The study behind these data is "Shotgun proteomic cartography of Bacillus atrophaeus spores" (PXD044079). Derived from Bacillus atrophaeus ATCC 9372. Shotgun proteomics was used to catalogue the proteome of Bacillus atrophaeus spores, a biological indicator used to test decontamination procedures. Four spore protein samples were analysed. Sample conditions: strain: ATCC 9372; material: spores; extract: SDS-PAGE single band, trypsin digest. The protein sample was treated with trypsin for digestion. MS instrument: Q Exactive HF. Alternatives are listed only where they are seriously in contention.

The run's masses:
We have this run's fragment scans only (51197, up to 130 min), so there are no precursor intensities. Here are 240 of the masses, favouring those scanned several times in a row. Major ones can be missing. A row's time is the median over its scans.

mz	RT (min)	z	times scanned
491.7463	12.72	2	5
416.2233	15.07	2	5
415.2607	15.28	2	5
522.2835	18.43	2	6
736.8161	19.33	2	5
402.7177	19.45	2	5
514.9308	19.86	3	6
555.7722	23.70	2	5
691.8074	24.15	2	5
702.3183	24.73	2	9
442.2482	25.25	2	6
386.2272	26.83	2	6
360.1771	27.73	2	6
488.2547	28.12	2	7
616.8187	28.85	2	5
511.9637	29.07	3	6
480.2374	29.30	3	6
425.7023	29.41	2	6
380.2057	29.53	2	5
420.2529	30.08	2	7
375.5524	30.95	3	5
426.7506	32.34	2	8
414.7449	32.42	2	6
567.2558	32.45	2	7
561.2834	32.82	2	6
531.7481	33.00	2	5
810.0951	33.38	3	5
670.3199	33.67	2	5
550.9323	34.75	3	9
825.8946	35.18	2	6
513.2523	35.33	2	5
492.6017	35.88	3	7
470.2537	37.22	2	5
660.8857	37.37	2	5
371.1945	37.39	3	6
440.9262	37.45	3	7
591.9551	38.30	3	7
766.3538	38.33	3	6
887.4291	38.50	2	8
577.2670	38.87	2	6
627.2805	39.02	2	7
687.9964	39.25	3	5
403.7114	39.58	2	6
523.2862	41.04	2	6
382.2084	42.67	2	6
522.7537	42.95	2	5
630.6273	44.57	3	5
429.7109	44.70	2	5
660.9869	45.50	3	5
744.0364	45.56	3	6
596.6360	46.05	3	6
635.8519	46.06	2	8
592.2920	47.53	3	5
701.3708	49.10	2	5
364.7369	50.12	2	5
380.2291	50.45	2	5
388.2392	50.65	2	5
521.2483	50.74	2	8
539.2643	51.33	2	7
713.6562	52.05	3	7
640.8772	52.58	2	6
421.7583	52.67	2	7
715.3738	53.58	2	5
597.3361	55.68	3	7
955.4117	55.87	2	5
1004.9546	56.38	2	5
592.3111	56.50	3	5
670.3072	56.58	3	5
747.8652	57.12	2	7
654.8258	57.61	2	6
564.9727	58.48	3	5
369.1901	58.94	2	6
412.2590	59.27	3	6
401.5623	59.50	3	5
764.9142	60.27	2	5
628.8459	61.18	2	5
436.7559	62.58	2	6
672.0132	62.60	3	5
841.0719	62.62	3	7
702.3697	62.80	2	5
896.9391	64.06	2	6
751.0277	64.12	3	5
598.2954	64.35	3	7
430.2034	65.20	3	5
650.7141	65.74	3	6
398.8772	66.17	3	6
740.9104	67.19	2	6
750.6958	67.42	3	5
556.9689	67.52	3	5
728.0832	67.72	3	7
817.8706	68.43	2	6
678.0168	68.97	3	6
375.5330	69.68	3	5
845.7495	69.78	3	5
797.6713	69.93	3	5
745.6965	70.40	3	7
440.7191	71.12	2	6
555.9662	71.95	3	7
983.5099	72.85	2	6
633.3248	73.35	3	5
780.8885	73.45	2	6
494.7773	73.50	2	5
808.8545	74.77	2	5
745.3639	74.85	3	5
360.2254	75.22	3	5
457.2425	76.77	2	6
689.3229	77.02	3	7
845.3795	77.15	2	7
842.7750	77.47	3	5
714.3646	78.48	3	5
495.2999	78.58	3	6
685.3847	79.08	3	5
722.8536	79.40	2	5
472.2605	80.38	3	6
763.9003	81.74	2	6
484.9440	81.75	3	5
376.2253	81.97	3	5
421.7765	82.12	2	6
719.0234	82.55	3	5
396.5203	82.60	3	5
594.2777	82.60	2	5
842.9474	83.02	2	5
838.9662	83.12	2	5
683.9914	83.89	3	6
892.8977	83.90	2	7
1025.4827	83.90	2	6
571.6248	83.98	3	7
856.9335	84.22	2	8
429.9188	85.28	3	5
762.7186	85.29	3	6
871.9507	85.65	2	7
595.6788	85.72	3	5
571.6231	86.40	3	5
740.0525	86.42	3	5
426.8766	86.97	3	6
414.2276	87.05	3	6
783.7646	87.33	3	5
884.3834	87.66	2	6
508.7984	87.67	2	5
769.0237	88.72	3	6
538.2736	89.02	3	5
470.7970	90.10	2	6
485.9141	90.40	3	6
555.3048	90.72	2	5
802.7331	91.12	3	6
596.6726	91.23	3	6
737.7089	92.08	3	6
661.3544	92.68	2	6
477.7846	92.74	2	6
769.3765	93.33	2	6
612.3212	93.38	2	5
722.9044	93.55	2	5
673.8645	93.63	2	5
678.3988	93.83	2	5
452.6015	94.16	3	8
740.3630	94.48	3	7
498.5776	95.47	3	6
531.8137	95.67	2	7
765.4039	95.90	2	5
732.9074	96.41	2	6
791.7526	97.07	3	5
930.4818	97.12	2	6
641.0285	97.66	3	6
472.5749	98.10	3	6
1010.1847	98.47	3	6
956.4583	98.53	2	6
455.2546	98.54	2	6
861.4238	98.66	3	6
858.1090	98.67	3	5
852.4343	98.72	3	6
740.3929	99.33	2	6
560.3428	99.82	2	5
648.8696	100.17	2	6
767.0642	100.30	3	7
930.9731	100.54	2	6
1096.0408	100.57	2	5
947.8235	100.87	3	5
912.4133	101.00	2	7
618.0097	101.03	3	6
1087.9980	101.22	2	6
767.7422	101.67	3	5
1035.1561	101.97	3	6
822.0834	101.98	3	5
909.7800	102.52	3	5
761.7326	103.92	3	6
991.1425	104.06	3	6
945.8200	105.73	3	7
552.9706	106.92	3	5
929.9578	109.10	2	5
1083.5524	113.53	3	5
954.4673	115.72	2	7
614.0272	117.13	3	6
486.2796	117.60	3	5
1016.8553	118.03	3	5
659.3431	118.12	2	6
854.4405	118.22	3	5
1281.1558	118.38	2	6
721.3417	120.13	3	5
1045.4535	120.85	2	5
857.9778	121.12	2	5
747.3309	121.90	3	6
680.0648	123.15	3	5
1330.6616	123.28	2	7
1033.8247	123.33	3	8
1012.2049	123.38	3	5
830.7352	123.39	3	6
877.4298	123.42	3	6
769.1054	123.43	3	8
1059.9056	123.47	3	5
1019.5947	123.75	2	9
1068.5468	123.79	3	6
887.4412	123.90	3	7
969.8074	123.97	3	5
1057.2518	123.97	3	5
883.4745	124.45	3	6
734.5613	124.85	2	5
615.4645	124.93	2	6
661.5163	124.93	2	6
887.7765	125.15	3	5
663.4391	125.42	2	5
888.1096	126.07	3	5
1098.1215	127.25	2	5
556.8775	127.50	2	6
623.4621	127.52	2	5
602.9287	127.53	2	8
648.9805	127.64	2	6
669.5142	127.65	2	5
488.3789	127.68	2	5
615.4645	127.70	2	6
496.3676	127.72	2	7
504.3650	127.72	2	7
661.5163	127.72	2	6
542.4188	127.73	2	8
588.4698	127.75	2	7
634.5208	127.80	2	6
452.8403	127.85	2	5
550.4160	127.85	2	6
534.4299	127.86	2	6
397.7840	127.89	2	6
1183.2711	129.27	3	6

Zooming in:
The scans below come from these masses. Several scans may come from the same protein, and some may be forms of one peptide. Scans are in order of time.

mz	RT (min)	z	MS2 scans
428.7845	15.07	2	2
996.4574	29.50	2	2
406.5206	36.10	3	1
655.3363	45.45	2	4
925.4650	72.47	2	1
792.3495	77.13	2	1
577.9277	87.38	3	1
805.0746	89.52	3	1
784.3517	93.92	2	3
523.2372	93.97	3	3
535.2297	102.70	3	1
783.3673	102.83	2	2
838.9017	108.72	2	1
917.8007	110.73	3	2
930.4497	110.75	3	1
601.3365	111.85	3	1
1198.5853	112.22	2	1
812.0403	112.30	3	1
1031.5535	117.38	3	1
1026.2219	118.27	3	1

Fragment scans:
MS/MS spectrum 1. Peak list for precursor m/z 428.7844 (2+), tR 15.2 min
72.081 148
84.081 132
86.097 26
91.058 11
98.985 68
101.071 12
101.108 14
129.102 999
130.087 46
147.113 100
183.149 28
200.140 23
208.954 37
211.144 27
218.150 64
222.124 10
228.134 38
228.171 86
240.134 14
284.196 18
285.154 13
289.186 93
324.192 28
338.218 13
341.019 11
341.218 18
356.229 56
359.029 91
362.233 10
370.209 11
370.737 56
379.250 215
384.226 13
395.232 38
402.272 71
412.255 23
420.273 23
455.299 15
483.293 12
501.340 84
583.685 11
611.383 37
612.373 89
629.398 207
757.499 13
Fragment matches:
y1 +K	147.113
y2 +A	218.150
y3 +A	289.186
y4 +I	402.272
y5 +V	501.340
y6 +Q	629.398
y7 +K	757.499
y7^2	379.250
b2 +VK	228.171
b3 +Q	356.229
b4 +V	455.299
y1-18	129.102
y1-17	130.087
y2-18	200.140
y6-17	612.373
y7-17^2	370.737
b2-17	211.144
b3-18	338.218
prec-17^2	420.273
internal QV	228.134
internal VIA	284.196
internal QVI	341.218
internal QVIA	412.255
imm V	72.081
imm K-17	84.081
imm L/I	86.097
imm Q	101.071
imm K	101.108
Plausible peptides:
1) VKQVIAAK | 0.99
From: Elongation factor Ts (tsf, A0ABM5LWE4)

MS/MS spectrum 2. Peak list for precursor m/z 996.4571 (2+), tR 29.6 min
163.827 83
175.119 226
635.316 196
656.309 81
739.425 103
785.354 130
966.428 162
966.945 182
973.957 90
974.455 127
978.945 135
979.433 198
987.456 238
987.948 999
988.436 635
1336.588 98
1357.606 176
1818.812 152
Fragment matches:
y1 +R	175.119
y5	656.309
y6 +E	785.354
y11	1357.606
b5	635.316
b11	1336.588
prec-18^2	987.456
prec-17^2	987.948
Plausible peptides:
1) YISRDQVSEEETNHER | 0.90
From: Elongation factor Ts (tsf, A0ABM5LWE4)

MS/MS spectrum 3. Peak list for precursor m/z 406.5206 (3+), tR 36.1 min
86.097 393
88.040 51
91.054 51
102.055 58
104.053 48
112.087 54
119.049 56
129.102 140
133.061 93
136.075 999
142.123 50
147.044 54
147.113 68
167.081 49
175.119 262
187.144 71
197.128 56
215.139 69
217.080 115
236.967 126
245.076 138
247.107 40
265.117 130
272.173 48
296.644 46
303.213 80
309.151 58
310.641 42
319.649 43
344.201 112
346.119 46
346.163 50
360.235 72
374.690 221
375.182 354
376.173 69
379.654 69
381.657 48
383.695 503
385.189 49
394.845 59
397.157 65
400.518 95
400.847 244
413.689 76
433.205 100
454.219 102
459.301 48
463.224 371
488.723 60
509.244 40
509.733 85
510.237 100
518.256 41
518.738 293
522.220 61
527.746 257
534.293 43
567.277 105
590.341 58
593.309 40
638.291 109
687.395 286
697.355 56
Fragment matches:
y1 +R	175.119
y2 +K	303.213
y7^2	413.689
y8^2 +V	463.224
y8^3	309.151
y9^2 +E	527.746
b9^2	522.220
y6-18^2	376.173
y8-18^2	454.219
y9-18^2	518.738
a2	265.117
prec-18^3	400.518
prec-17^3	400.847
imm L/I	86.097
imm E	102.055
imm R-17	112.087
imm Y	136.075
Plausible peptides:
1) YEVGEGIEKR and a calcium ion in place of two protons (+37.947 Da), position not fixed by the fragments | 0.90
From: Elongation factor Ts (tsf, A0ABM5LWE4)

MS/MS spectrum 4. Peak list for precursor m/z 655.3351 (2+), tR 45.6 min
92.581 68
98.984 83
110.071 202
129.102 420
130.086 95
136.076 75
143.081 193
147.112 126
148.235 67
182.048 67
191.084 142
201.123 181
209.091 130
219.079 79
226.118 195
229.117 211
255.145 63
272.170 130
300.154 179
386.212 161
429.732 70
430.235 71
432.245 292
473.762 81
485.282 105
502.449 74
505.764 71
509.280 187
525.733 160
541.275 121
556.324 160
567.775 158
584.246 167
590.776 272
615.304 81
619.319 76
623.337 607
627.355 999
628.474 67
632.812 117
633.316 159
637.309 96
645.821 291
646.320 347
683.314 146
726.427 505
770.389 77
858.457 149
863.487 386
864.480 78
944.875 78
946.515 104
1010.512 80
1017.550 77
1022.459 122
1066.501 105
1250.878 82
Fragment matches:
y2 +PR	272.170
y3 +N	386.212
y4 +V	485.282
y5 +A	556.324
y6 +A	627.355
y7 +V	726.427
y8 +H	863.487
y8^2	432.245
y9 +M[Oxidation]	1010.512
y9^2	505.764
y10^2 +A	541.275
b2 +DI	229.117
b3 +A	300.154
b5 +M[Oxidation]H	584.246
b6 +V	683.314
y2-17	255.145
y9-64	946.515
y9-64^2	473.762
y10-64	1017.550
y10-64^2	509.280
b6-64	619.319
a2	201.123
prec-64^2	623.337
prec-18^2	646.320
internal AA	143.081
internal AM[Oxidation]-28	191.084
internal AM[Oxidation]	219.079
imm H	110.071
Plausible peptides:
1) DIAM[Oxidation]HVAAVNPR | 0.99
From: Elongation factor Ts (tsf, A0ABM5LWE4)

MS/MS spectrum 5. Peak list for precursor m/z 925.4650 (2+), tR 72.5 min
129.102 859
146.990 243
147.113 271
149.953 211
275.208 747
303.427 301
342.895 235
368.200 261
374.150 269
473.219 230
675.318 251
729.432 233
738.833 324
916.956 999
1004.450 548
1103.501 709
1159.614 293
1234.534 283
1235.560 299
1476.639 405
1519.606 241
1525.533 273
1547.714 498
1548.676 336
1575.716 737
Fragment matches:
y1 +K	147.113
y2 +K	275.208
b5	675.318
b8 +AEE	1004.450
b9 +V	1103.501
b10 +M	1234.534
b12 +NQ	1476.639
b12^2	738.833
b13 +V	1575.716
y1-18	129.102
a13	1547.714
prec-17^2	916.956
internal MNQ	374.150
internal VMNQ	473.219
Plausible peptides:
1) RQENFAEEVMNQVKK | 0.99
From: Elongation factor Ts (tsf, A0ABM5LWE4)

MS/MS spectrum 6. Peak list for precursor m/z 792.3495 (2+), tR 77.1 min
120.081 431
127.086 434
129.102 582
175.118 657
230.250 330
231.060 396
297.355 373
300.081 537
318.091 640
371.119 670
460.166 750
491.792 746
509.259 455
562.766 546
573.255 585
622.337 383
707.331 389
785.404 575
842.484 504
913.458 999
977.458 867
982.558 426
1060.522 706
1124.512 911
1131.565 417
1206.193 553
Fragment matches:
y1 +R	175.118
y5	573.255
y9	977.458
y10^2 +F	562.766
b2 +DD	231.060
b3 +S	318.091
b5 +AA	460.166
y5-64	509.259
y6-64	622.337
y7-64	785.404
y9-64	913.458
y10-64	1060.522
y11-64	1131.565
b3-18	300.081
b4-18	371.119
imm F	120.081
Plausible peptides:
1) DDSAAFGAYLHM[Oxidation]GGR | 0.90
From: Elongation factor Ts (tsf, A0ABM5LWE4)

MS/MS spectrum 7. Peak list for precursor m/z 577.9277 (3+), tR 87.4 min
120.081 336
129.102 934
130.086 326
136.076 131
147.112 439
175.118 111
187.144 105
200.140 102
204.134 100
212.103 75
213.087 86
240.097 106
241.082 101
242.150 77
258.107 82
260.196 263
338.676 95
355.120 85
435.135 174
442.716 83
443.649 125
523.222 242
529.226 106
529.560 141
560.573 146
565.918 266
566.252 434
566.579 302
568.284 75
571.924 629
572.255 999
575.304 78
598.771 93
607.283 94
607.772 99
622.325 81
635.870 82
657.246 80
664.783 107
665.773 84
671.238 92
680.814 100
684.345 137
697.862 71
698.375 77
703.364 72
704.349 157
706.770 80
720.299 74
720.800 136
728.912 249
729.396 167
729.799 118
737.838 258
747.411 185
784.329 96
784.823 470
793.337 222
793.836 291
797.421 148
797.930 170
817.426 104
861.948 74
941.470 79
Fragment matches:
y1 +K	147.112
y6	747.411
y10^2	607.283
y11^2 +F	680.814
y12^2 +N	737.838
b2 +QE	258.107
b13^2	793.337
y1-18	129.102
y1-17	130.086
y10-17^2	598.771
y13-17^2	793.836
b2-18	240.097
b2-17	241.082
b3-17	355.120
b13-18^2	784.329
b13-17^2	784.823
prec-18^3	571.924
prec-17^3	572.255
imm F	120.081
Plausible peptides:
1) QENFAEEVMNQVKK + a calcium ion in place of two protons (+37.947 Da) (site open) | 0.40
From: Elongation factor Ts (tsf, A0ABM5LWE4), if the peptide is right

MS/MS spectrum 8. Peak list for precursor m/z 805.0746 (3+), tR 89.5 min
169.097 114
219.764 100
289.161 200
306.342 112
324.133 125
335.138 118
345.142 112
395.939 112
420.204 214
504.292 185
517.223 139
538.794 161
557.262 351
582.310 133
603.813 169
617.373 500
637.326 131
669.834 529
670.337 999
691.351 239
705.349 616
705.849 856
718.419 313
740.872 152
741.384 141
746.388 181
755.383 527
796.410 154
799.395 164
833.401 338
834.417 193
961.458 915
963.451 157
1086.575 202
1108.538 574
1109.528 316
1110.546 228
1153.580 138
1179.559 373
Fragment matches:
y3 +GGR	289.161
y4 +M	420.204
y5 +H	557.262
y6 +L	670.337
y7 +Y	833.401
y9 +GA	961.458
y10 +F	1108.538
y11 +A	1179.559
b4	504.292
b5 +L	617.373
b6 +T	718.419
b9^2 +KDD	538.794
b10^2 +S	582.310
b14^2	755.383
b14-18^2	746.388
prec-17^3	799.395
internal DSAA	345.142
Plausible peptides:
1) RFTVLTKDDSAAFGAYLHMGGR | 0.99
From: Elongation factor Ts (tsf, A0ABM5LWE4)

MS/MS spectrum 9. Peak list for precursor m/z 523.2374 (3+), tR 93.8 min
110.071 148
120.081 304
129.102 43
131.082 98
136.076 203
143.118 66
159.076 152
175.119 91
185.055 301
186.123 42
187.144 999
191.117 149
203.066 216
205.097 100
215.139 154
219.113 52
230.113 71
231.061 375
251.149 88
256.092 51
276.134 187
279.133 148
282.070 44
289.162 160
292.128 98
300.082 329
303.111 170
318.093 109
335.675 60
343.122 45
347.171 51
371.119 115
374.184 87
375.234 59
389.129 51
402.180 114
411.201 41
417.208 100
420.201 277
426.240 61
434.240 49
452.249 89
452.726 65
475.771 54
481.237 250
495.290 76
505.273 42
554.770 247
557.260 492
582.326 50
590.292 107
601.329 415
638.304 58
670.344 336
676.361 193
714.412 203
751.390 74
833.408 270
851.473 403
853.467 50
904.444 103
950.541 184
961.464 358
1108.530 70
Compared with scan 6, this peptide measures about 15.99 Da lighter. Recurring here: that scan's b2, b3 and y1. Shifted by that mass, divided by the ion's charge: that scan's y5 to 557.260, y9 to 961.464, y10^2 to 554.770.
Fragment matches:
y1 +R	175.119
y3 +GG	289.162
y4 +M	420.201
y5 +H	557.260
y5^2	279.133
y6 +L	670.344
y6^2	335.675
y7 +Y	833.408
y7^2	417.208
y8 +A	904.444
y8^2	452.726
y9 +G	961.464
y9^2	481.237
y10 +F	1108.530
y10^2	554.770
y11^2 +A	590.292
b2 +DD	231.061
b3 +S	318.093
b4 +A	389.129
b3-18	300.082
b4-18	371.119
a2	203.066
internal SA-28	131.082
internal SA	159.076
internal AF-28	191.117
internal FG	205.097
internal AF	219.113
internal SAA	230.113
internal LH	251.149
internal AFG	276.134
internal GAY	292.128
internal AAFG	347.171
imm H	110.071
imm F	120.081
imm Y	136.076
Plausible peptides:
1) DDSAAFGAYLHMGGR | 0.99
From: Elongation factor Ts (tsf, A0ABM5LWE4)
Likely co-fragmented peptide: TLGMNVVHLPELSR [z=3] - b2 215.139, y3 375.234, y5 601.329, y6 714.412, y7 851.473, y8 950.541

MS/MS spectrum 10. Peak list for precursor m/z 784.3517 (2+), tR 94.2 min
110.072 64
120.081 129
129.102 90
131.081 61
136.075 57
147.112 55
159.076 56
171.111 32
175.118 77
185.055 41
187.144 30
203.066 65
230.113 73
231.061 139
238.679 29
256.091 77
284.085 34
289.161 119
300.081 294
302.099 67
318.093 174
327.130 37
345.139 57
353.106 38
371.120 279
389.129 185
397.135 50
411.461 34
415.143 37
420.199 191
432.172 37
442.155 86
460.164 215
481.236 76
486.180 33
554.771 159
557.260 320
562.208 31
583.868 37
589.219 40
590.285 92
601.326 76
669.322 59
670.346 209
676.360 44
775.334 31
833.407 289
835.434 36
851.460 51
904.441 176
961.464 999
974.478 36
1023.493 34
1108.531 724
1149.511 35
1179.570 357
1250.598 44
Same neutral mass as scan 9, in a different charge state and at about the same time. Recurring here: scan 9's y6, y7, y8, y9, y9^2, y10, y10^2 and y11^2.
Fragment matches:
y1 +R	175.118
y3 +GG	289.161
y4 +M	420.199
y5 +H	557.260
y6 +L	670.346
y7 +Y	833.407
y8 +A	904.441
y9 +G	961.464
y9^2	481.236
y10 +F	1108.531
y10^2	554.771
y11 +A	1179.570
y11^2	590.285
y12 +A	1250.598
y13^2 +S	669.322
b2 +DD	231.061
b3 +S	318.093
b4 +A	389.129
b5 +A	460.164
b3-18	300.081
b4-18	371.120
b5-18	442.155
b6-18	589.219
a2	203.066
a5	432.172
internal SA-28	131.081
internal SA	159.076
internal SAA	230.113
internal DSAA	345.139
imm H	110.072
imm F	120.081
imm Y	136.075
Plausible peptides:
1) DDSAAFGAYLHMGGR | 0.99
From: Elongation factor Ts (tsf, A0ABM5LWE4)

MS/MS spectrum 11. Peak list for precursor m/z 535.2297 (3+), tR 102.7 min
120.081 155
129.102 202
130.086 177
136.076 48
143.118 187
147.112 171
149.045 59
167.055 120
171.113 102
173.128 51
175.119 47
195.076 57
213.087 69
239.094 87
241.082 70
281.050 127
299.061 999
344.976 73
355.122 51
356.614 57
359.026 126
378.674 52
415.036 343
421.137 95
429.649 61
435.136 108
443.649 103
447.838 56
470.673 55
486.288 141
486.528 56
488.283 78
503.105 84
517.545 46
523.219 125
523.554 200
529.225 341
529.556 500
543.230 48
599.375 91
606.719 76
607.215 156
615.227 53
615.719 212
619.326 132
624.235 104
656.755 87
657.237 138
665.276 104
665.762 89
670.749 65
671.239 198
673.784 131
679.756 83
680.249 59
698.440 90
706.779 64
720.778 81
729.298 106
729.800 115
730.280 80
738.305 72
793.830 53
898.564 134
Fragment matches:
y1 +K	147.112
y4 +NQV	488.283
y5 +M	619.326
y9^2	543.230
y11^2 +NF	673.784
y12^2 +E	738.305
y1-18	129.102
y1-17	130.086
y11-17^2	665.276
y12-18^2	729.298
y12-17^2	729.800
b2-17	241.082
b3-17	355.122
prec-18^3	529.225
prec-17^3	529.556
imm F	120.081
Plausible peptides:
1) QENFAEEVMNQVK plus a calcium ion in place of two protons (+37.947 Da), site not determined | 0.90
From: Elongation factor Ts (tsf, A0ABM5LWE4)

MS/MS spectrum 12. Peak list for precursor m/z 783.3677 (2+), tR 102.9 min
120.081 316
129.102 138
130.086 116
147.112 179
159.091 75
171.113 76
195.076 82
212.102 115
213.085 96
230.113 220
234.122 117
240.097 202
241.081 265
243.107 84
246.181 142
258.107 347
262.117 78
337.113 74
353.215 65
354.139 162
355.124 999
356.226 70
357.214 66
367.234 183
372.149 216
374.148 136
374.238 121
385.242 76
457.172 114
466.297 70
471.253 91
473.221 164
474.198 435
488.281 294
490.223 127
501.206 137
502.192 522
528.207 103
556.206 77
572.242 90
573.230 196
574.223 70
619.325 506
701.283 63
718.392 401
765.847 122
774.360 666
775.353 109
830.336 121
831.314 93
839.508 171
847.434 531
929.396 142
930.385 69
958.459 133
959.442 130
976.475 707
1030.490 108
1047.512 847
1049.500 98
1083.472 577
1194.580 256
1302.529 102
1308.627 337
Against scan 11, the neutral mass is about 37.95 Da lighter. Shared peaks include that scan's y1, y4 and y5.
Fragment matches:
y1 +K	147.112
y2 +V	246.181
y3 +Q	374.238
y4 +N	488.281
y5 +M	619.325
y6 +V	718.392
y7 +E	847.434
y8 +E	976.475
y9 +A	1047.512
y10 +F	1194.580
y11 +N	1308.627
b2 +QE	258.107
b3 +N	372.149
y1-18	129.102
y1-17	130.086
y3-18	356.226
y3-17	357.214
y4-17	471.253
y8-18	958.459
y8-17	959.442
y9-17	1030.490
b2-18	240.097
b2-17	241.081
b3-18	354.139
b3-17	355.124
b4-18	501.206
b4-17	502.192
b5-18	572.242
b5-17	573.230
b6-18	701.283
b7-18	830.336
b7-17	831.314
b8-18	929.396
b8-17	930.385
b11-18	1302.529
a2	230.113
prec-18^2	774.360
internal NF-28	234.122
internal NQ	243.107
internal NF	262.117
internal MNQ	374.148
internal EVMN	474.198
imm F	120.081
Plausible peptides:
1) QENFAEEVMNQVK | 0.99
From: Elongation factor Ts (tsf, A0ABM5LWE4)

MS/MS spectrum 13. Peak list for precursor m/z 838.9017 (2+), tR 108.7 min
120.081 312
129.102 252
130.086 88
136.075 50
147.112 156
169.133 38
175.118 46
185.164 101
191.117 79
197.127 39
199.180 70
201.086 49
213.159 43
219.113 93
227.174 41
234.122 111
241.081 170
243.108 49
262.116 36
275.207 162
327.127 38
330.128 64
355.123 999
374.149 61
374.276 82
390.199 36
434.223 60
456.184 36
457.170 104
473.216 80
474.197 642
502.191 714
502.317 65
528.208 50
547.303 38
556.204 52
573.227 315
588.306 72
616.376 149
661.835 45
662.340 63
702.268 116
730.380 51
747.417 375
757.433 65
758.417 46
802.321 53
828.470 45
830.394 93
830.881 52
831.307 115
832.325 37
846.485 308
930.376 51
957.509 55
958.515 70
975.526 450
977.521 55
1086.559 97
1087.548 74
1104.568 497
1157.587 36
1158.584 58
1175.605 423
Relative to scan 5, this peptide measures about 173.13 Da lighter. Recurring here: that scan's y1 and y2. Moved by the same mass: that scan's b5 to 502.191 (b4 here), b8 to 831.307 (b7 here), b9 to 930.376 (b8 here).
Fragment matches:
y1 +K	147.112
y2 +K	275.207
y3 +V	374.276
y5 +NQ	616.376
y6 +M	747.417
y7 +V	846.485
y8 +E	975.526
y9 +E	1104.568
y10 +A	1175.605
y10^2	588.306
y11^2 +F	661.835
b2 +[Gln->pyro-Glu]-QE	241.081
b3 +N	355.123
b4 +F	502.191
b5 +A	573.227
b6 +E	702.268
b7 +E	831.307
b8 +V	930.376
y1-18	129.102
y1-17	130.086
y8-18	957.509
y9-18	1086.559
y9-17	1087.548
y10-18	1157.587
y10-17	1158.584
b5-17	556.204
a3	327.127
a4	474.197
internal FA-28	191.117
internal AE	201.086
internal FA	219.113
internal NF-28	234.122
internal NQ	243.108
internal NF	262.116
internal AEE	330.128
internal MNQ	374.149
internal VMNQ	473.216
imm F	120.081
y11^2 isotope	662.340
Plausible peptides:
1) [Gln->pyro-Glu]-QENFAEEVMNQVKK | 0.99
From: Elongation factor Ts (tsf, A0ABM5LWE4)

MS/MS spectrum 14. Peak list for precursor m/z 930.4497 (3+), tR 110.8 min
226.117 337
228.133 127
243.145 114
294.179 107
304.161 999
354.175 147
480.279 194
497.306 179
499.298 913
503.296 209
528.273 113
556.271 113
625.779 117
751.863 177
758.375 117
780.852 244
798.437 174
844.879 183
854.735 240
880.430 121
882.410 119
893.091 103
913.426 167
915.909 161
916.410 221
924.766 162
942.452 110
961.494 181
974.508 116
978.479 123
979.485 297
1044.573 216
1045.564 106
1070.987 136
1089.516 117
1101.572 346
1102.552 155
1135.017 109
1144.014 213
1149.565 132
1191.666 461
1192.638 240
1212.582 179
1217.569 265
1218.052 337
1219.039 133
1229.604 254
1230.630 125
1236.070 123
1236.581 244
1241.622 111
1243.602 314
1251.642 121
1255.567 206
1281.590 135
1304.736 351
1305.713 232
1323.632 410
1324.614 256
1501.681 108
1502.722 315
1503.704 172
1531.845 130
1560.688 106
Fragment matches:
y2 +ER	304.161
y6	758.375
y9 +PFV	1101.572
y10 +Q	1229.604
y18^2	1144.014
y19^2 +F	1217.569
y20^2 +K	1281.590
y20^3	854.735
b2 +LN	228.133
b4 +KF	503.296
b12	1560.688
b12^2	780.852
b13^2 +Q	844.879
b20^2	1243.602
y10-17	1212.582
y16-17^2	978.479
y18-18^2	1135.017
b4-18^2	243.145
prec-17^3	924.766
Plausible peptides:
1) LNKFFEEIC[Carbamidomethyl]LLDQPFVKNPDER, carrying a potassium ion in place of a proton (+37.956 Da) at an undetermined site | 0.40
From: Elongation factor Ts (tsf, A0ABM5LWE4), if the peptide is right

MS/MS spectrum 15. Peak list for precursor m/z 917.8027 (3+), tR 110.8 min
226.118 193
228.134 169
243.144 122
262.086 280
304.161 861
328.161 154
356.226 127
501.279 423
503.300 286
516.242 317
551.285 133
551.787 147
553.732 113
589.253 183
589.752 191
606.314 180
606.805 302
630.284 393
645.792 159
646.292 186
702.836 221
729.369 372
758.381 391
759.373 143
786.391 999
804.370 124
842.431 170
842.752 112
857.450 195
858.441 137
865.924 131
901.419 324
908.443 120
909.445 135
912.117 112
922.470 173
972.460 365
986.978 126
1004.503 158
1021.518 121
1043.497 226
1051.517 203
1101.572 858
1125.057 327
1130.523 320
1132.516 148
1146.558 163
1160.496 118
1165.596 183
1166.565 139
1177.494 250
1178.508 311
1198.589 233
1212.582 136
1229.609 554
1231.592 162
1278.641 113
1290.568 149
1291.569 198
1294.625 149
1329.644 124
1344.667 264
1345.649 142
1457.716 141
Fragment matches:
y2 +ER	304.161
y4 +PD	516.242
y5 +N	630.284
y6 +K	758.381
y7 +V	857.450
y8 +F	1004.503
y9 +P	1101.572
y9^2	551.285
y10 +Q	1229.609
y11 +D	1344.667
y12 +L	1457.716
y12^2	729.369
y14^2 +C[Carbamidomethyl]L	865.924
y15^2 +I	922.470
y16^2 +E	986.978
y17^2 +E	1051.517
y18^2 +F	1125.057
y19^2 +F	1198.589
b2 +LN	228.134
b3 +K	356.226
b4 +F	503.300
b7 +FEE	908.443
b8 +I	1021.518
b10 +C[Carbamidomethyl]L	1294.625
y10-17	1212.582
y10-18^2	606.314
y10-17^2	606.805
b4-18^2	243.144
prec-17^3	912.117
internal QP	226.118
y9^2 isotope	551.787
b7 isotope	909.445
Plausible peptides:
1) LNKFFEEIC[Carbamidomethyl]LLDQPFVKNPDER | 0.99
From: Elongation factor Ts (tsf, A0ABM5LWE4)

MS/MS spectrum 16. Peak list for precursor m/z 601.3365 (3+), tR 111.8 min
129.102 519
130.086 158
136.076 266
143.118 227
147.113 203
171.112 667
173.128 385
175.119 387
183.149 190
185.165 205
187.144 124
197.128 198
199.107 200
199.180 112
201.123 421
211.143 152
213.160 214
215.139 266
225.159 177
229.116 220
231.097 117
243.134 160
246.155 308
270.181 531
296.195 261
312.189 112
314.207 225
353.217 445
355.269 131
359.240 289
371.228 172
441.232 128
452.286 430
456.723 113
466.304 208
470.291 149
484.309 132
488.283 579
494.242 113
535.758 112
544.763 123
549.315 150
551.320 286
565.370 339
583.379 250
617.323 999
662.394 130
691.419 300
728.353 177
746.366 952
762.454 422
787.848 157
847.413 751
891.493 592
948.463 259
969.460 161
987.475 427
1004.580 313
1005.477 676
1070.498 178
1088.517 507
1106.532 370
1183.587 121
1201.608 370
Fragment matches:
y1 +R	175.119
y2 +A	246.155
y3 +I	359.240
y4 +E	488.283
y5 +E	617.323
y6 +E	746.366
y7 +T	847.413
y8 +T	948.463
y9 +G	1005.477
y10 +T	1106.532
b2 +IG	171.112
b3 +V	270.181
b5 +LT	484.309
b6 +V	583.379
y6-18	728.353
y9-18	987.475
y9-18^2	494.242
y10-18	1088.517
y10-18^2	544.763
y11-18	1201.608
b5-18	466.304
b6-18	565.370
a2	143.118
internal TV-28	173.128
internal VL-28	185.165
internal LT-28	187.144
internal LT-18	197.128
internal TV	201.123
internal VL	213.160
internal LT	215.139
internal TE	231.097
internal EI	243.134
internal VLT-18	296.195
internal VLT	314.207
internal GVLT	371.228
Plausible peptides:
1) IGVLTVLTGTTEEEIAR | 0.98
From: Elongation factor Ts (tsf, A0ABM5LWE4)

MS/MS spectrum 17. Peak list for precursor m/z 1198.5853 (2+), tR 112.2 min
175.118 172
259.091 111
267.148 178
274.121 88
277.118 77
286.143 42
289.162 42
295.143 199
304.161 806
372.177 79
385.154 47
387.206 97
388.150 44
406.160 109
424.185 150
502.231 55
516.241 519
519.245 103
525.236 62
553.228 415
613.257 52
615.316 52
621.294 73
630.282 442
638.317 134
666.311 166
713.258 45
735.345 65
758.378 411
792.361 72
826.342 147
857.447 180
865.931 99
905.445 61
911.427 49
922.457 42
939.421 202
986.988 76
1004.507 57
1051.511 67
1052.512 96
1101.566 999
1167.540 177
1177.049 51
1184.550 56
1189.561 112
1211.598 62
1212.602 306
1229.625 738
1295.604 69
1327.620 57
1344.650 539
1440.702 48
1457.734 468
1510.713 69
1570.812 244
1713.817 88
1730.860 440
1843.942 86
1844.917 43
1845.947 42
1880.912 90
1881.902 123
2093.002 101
Against scan 15, the neutral mass is about 355.23 Da lighter. The peaks in common include that scan's y8, y9, y10, y11, y12, y14^2, y16^2 and y17^2.
Fragment matches:
y1 +R	175.118
y2 +E	304.161
y4 +PD	516.241
y5 +N	630.282
y6 +K	758.378
y7 +V	857.447
y8 +F	1004.507
y9 +P	1101.566
y10 +Q	1229.625
y10^2	615.316
y11 +D	1344.650
y12 +L	1457.734
y13 +L	1570.812
y14 +C[Carbamidomethyl]	1730.860
y14^2	865.931
y15 +I	1843.942
y16^2 +E	986.988
y17^2 +E	1051.511
b2 +FF	295.143
b3 +E	424.185
b4 +E	553.228
b5 +I	666.311
b6 +C[Carbamidomethyl]	826.342
b7 +L	939.421
b8 +L	1052.512
b9 +D	1167.540
b10 +Q	1295.604
b15	1880.912
b17 +PD	2093.002
y5-17	613.257
y10-17	1212.602
y11-17	1327.620
y12-17	1440.702
y14-17	1713.817
a2	267.148
a4	525.236
a5	638.317
a7	911.427
prec-18^2	1189.561
internal EE	259.091
internal IC[Carbamidomethyl]	274.121
internal FE	277.118
internal EEI	372.177
internal IC[Carbamidomethyl]L	387.206
internal FEE-18	388.150
internal FEE	406.160
internal C[Carbamidomethyl]LLD	502.231
internal FEEI	519.245
b15 isotope	1881.902
Plausible peptides:
1) FFEEIC[Carbamidomethyl]LLDQPFVKNPDER | 0.99
From: Elongation factor Ts (tsf, A0ABM5LWE4)

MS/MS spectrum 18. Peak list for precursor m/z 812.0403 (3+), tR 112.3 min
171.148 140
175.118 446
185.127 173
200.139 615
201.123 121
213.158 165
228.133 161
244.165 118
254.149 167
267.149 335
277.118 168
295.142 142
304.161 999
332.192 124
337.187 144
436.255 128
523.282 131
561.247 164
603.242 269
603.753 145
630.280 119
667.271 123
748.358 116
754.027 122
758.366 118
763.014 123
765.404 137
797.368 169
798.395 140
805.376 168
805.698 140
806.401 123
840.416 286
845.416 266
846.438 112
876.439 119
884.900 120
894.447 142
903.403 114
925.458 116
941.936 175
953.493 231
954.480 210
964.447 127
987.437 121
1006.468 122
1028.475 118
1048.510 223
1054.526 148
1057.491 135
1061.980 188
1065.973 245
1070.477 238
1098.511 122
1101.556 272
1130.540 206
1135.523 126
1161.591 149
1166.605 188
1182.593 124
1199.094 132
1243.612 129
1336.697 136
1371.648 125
Fragment matches:
y1 +R	175.118
y2 +E	304.161
y5 +NPD	630.280
y6 +K	758.366
y9 +PFV	1101.556
y14^2	884.900
y17^2 +EEI	1070.477
y18^3 +F	763.014
b2 +FF	295.142
b17^2	1065.973
y7-17	840.416
y17-17^2	1061.980
y18-17^2	1135.523
a2	267.149
Plausible peptides:
1) FFEEIC[Carbamidomethyl]LLDQPFVKNPDER, carrying a calcium ion in place of two protons (+37.947 Da) at an undetermined site | 0.40
From: Elongation factor Ts (tsf, A0ABM5LWE4), if the peptide is right

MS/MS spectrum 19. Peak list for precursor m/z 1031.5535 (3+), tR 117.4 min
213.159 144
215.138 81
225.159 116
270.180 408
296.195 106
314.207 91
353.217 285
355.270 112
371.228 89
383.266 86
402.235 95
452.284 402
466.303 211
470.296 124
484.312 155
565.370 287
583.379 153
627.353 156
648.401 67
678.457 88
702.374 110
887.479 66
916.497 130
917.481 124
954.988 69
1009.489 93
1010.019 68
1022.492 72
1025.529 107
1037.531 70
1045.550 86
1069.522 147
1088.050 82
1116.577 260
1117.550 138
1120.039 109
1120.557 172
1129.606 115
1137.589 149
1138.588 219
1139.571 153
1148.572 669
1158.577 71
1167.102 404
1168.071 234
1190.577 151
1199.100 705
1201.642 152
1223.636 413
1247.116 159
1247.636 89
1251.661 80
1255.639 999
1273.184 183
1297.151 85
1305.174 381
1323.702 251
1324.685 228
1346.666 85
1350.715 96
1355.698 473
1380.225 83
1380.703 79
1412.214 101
Compared with scan 16, the neutral mass is about 1290.65 Da heavier. The peaks in common include that scan's b3, b5 and b6.
Fragment matches:
y6	627.353
y19^2	1069.522
y20^2 +T	1120.039
y21^2 +G	1148.572
y22^2 +T	1199.100
y23^2 +L	1255.639
y24^2 +V	1305.174
y25^2 +T	1355.698
y26^2 +L	1412.214
b3 +IGV	270.180
b4 +L	383.266
b5 +T	484.312
b6 +V	583.379
y18-18^2	1010.019
y19-64^2	1037.531
y21-64^2	1116.577
y21-18^2	1139.571
y22-64^2	1167.102
y22-17^2	1190.577
y23-64^2	1223.636
y23-17^2	1247.116
y25-64^2	1323.702
y25-18^2	1346.666
b5-18	466.303
b6-18	565.370
b7-18	678.457
a4	355.270
prec-18^3	1025.529
internal VL	213.159
internal LT	215.138
internal VLT-18	296.195
internal VLT	314.207
internal GVLT	371.228
Plausible peptides:
1) IGVLTVLTGTTEEEIARDIAM[Oxidation]HVAAVNPR | 0.90
From: Elongation factor Ts (tsf, A0ABM5LWE4)

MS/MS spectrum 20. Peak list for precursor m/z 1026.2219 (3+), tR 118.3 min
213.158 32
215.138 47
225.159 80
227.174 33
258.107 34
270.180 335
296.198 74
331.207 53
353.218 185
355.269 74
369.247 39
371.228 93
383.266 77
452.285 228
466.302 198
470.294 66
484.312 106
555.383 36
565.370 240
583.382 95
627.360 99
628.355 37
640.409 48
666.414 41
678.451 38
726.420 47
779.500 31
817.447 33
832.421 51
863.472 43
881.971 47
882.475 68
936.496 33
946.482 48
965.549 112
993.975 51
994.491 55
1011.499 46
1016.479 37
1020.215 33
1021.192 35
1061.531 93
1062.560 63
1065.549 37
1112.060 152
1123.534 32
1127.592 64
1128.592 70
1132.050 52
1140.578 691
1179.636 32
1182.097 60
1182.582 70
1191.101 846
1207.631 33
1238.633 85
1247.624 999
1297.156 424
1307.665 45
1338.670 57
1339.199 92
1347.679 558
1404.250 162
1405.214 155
Relative to scan 19, the neutral mass is about 15.99 Da lighter. Shared peaks include that scan's b3, b4, b5, b6 and y6. Shifted by that mass, divided by the ion's charge: scan 19's y19^2 to 1061.531, y20^2 to 1112.060, y21^2 to 1140.578, y22^2 to 1191.101, y23^2 to 1247.624.
Fragment matches:
y6	627.360
y7 +V	726.420
y8 +H	863.472
y10 +AM	1065.549
y15^2	817.447
y16^2 +E	881.971
y17^2 +E	946.482
y19^2 +TE	1061.531
y20^2 +T	1112.060
y21^2 +G	1140.578
y22^2 +T	1191.101
y23^2 +L	1247.624
y24^2 +V	1297.156
y25^2 +T	1347.679
y26^2 +L	1404.250
y26^3	936.496
b3 +IGV	270.180
b4 +L	383.266
b5 +T	484.312
b6 +V	583.382
y21-17^2	1132.050
y22-18^2	1182.097
y22-17^2	1182.582
y23-18^2	1238.633
y25-18^2	1338.670
y25-17^2	1339.199
b5-18	466.302
b6-18	565.370
b7-18	678.451
b8-18	779.500
a4	355.269
a6	555.383
prec-18^3	1020.215
internal VL	213.158
internal LT	215.138
internal GVLT	371.228
y16^2 isotope	882.475
Plausible peptides:
1) IGVLTVLTGTTEEEIARDIAMHVAAVNPR | 0.99
From: Elongation factor Ts (tsf, A0ABM5LWE4)

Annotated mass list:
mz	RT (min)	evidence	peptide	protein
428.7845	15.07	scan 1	VKQVIAAK	tsf
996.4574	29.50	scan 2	YISRDQVSEEETNHER	tsf
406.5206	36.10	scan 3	YEVGEGIEKR with a calcium ion in place of two protons (+37.947 Da); the site is not settled	tsf
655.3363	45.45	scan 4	DIAM[Oxidation]HVAAVNPR	tsf
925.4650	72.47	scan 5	RQENFAEEVMNQVKK	tsf
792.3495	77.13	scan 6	DDSAAFGAYLHM[Oxidation]GGR	tsf
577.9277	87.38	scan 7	QENFAEEVMNQVKK plus a calcium ion in place of two protons (+37.947 Da), site not determined (only a guess)	tsf, if the peptide is right
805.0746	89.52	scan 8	RFTVLTKDDSAAFGAYLHMGGR	tsf
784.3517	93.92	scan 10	DDSAAFGAYLHMGGR	tsf
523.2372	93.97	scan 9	DDSAAFGAYLHMGGR	tsf
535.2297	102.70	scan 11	QENFAEEVMNQVK with a calcium ion in place of two protons (+37.947 Da) (unlocalised)	tsf
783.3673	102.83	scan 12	QENFAEEVMNQVK	tsf
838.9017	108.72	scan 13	[Gln->pyro-Glu]-QENFAEEVMNQVKK	tsf
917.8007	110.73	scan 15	LNKFFEEIC[Carbamidomethyl]LLDQPFVKNPDER	tsf
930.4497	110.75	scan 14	LNKFFEEIC[Carbamidomethyl]LLDQPFVKNPDER, carrying a potassium ion in place of a proton (+37.956 Da) at an undetermined site (only a guess)	tsf, if the peptide is right
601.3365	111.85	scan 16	IGVLTVLTGTTEEEIAR	tsf
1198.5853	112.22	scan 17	FFEEIC[Carbamidomethyl]LLDQPFVKNPDER	tsf
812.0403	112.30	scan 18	FFEEIC[Carbamidomethyl]LLDQPFVKNPDER + a calcium ion in place of two protons (+37.947 Da) (site open) (only a guess)	tsf, if the peptide is right
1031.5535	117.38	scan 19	IGVLTVLTGTTEEEIARDIAM[Oxidation]HVAAVNPR	tsf
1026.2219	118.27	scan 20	IGVLTVLTGTTEEEIARDIAMHVAAVNPR	tsf

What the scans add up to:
- Scans 1, 2, 3, 4, 5, 6, 8, 9, 10, 11, 12, 13, 15, 16, 17, 19 and 20: 13 peptides of Elongation factor Ts (tsf, A0ABM5LWE4). These scans cover residues 140-206, 231-260 and 270-293 of its 293 residues. Scans 7, 14 and 18 may belong here too.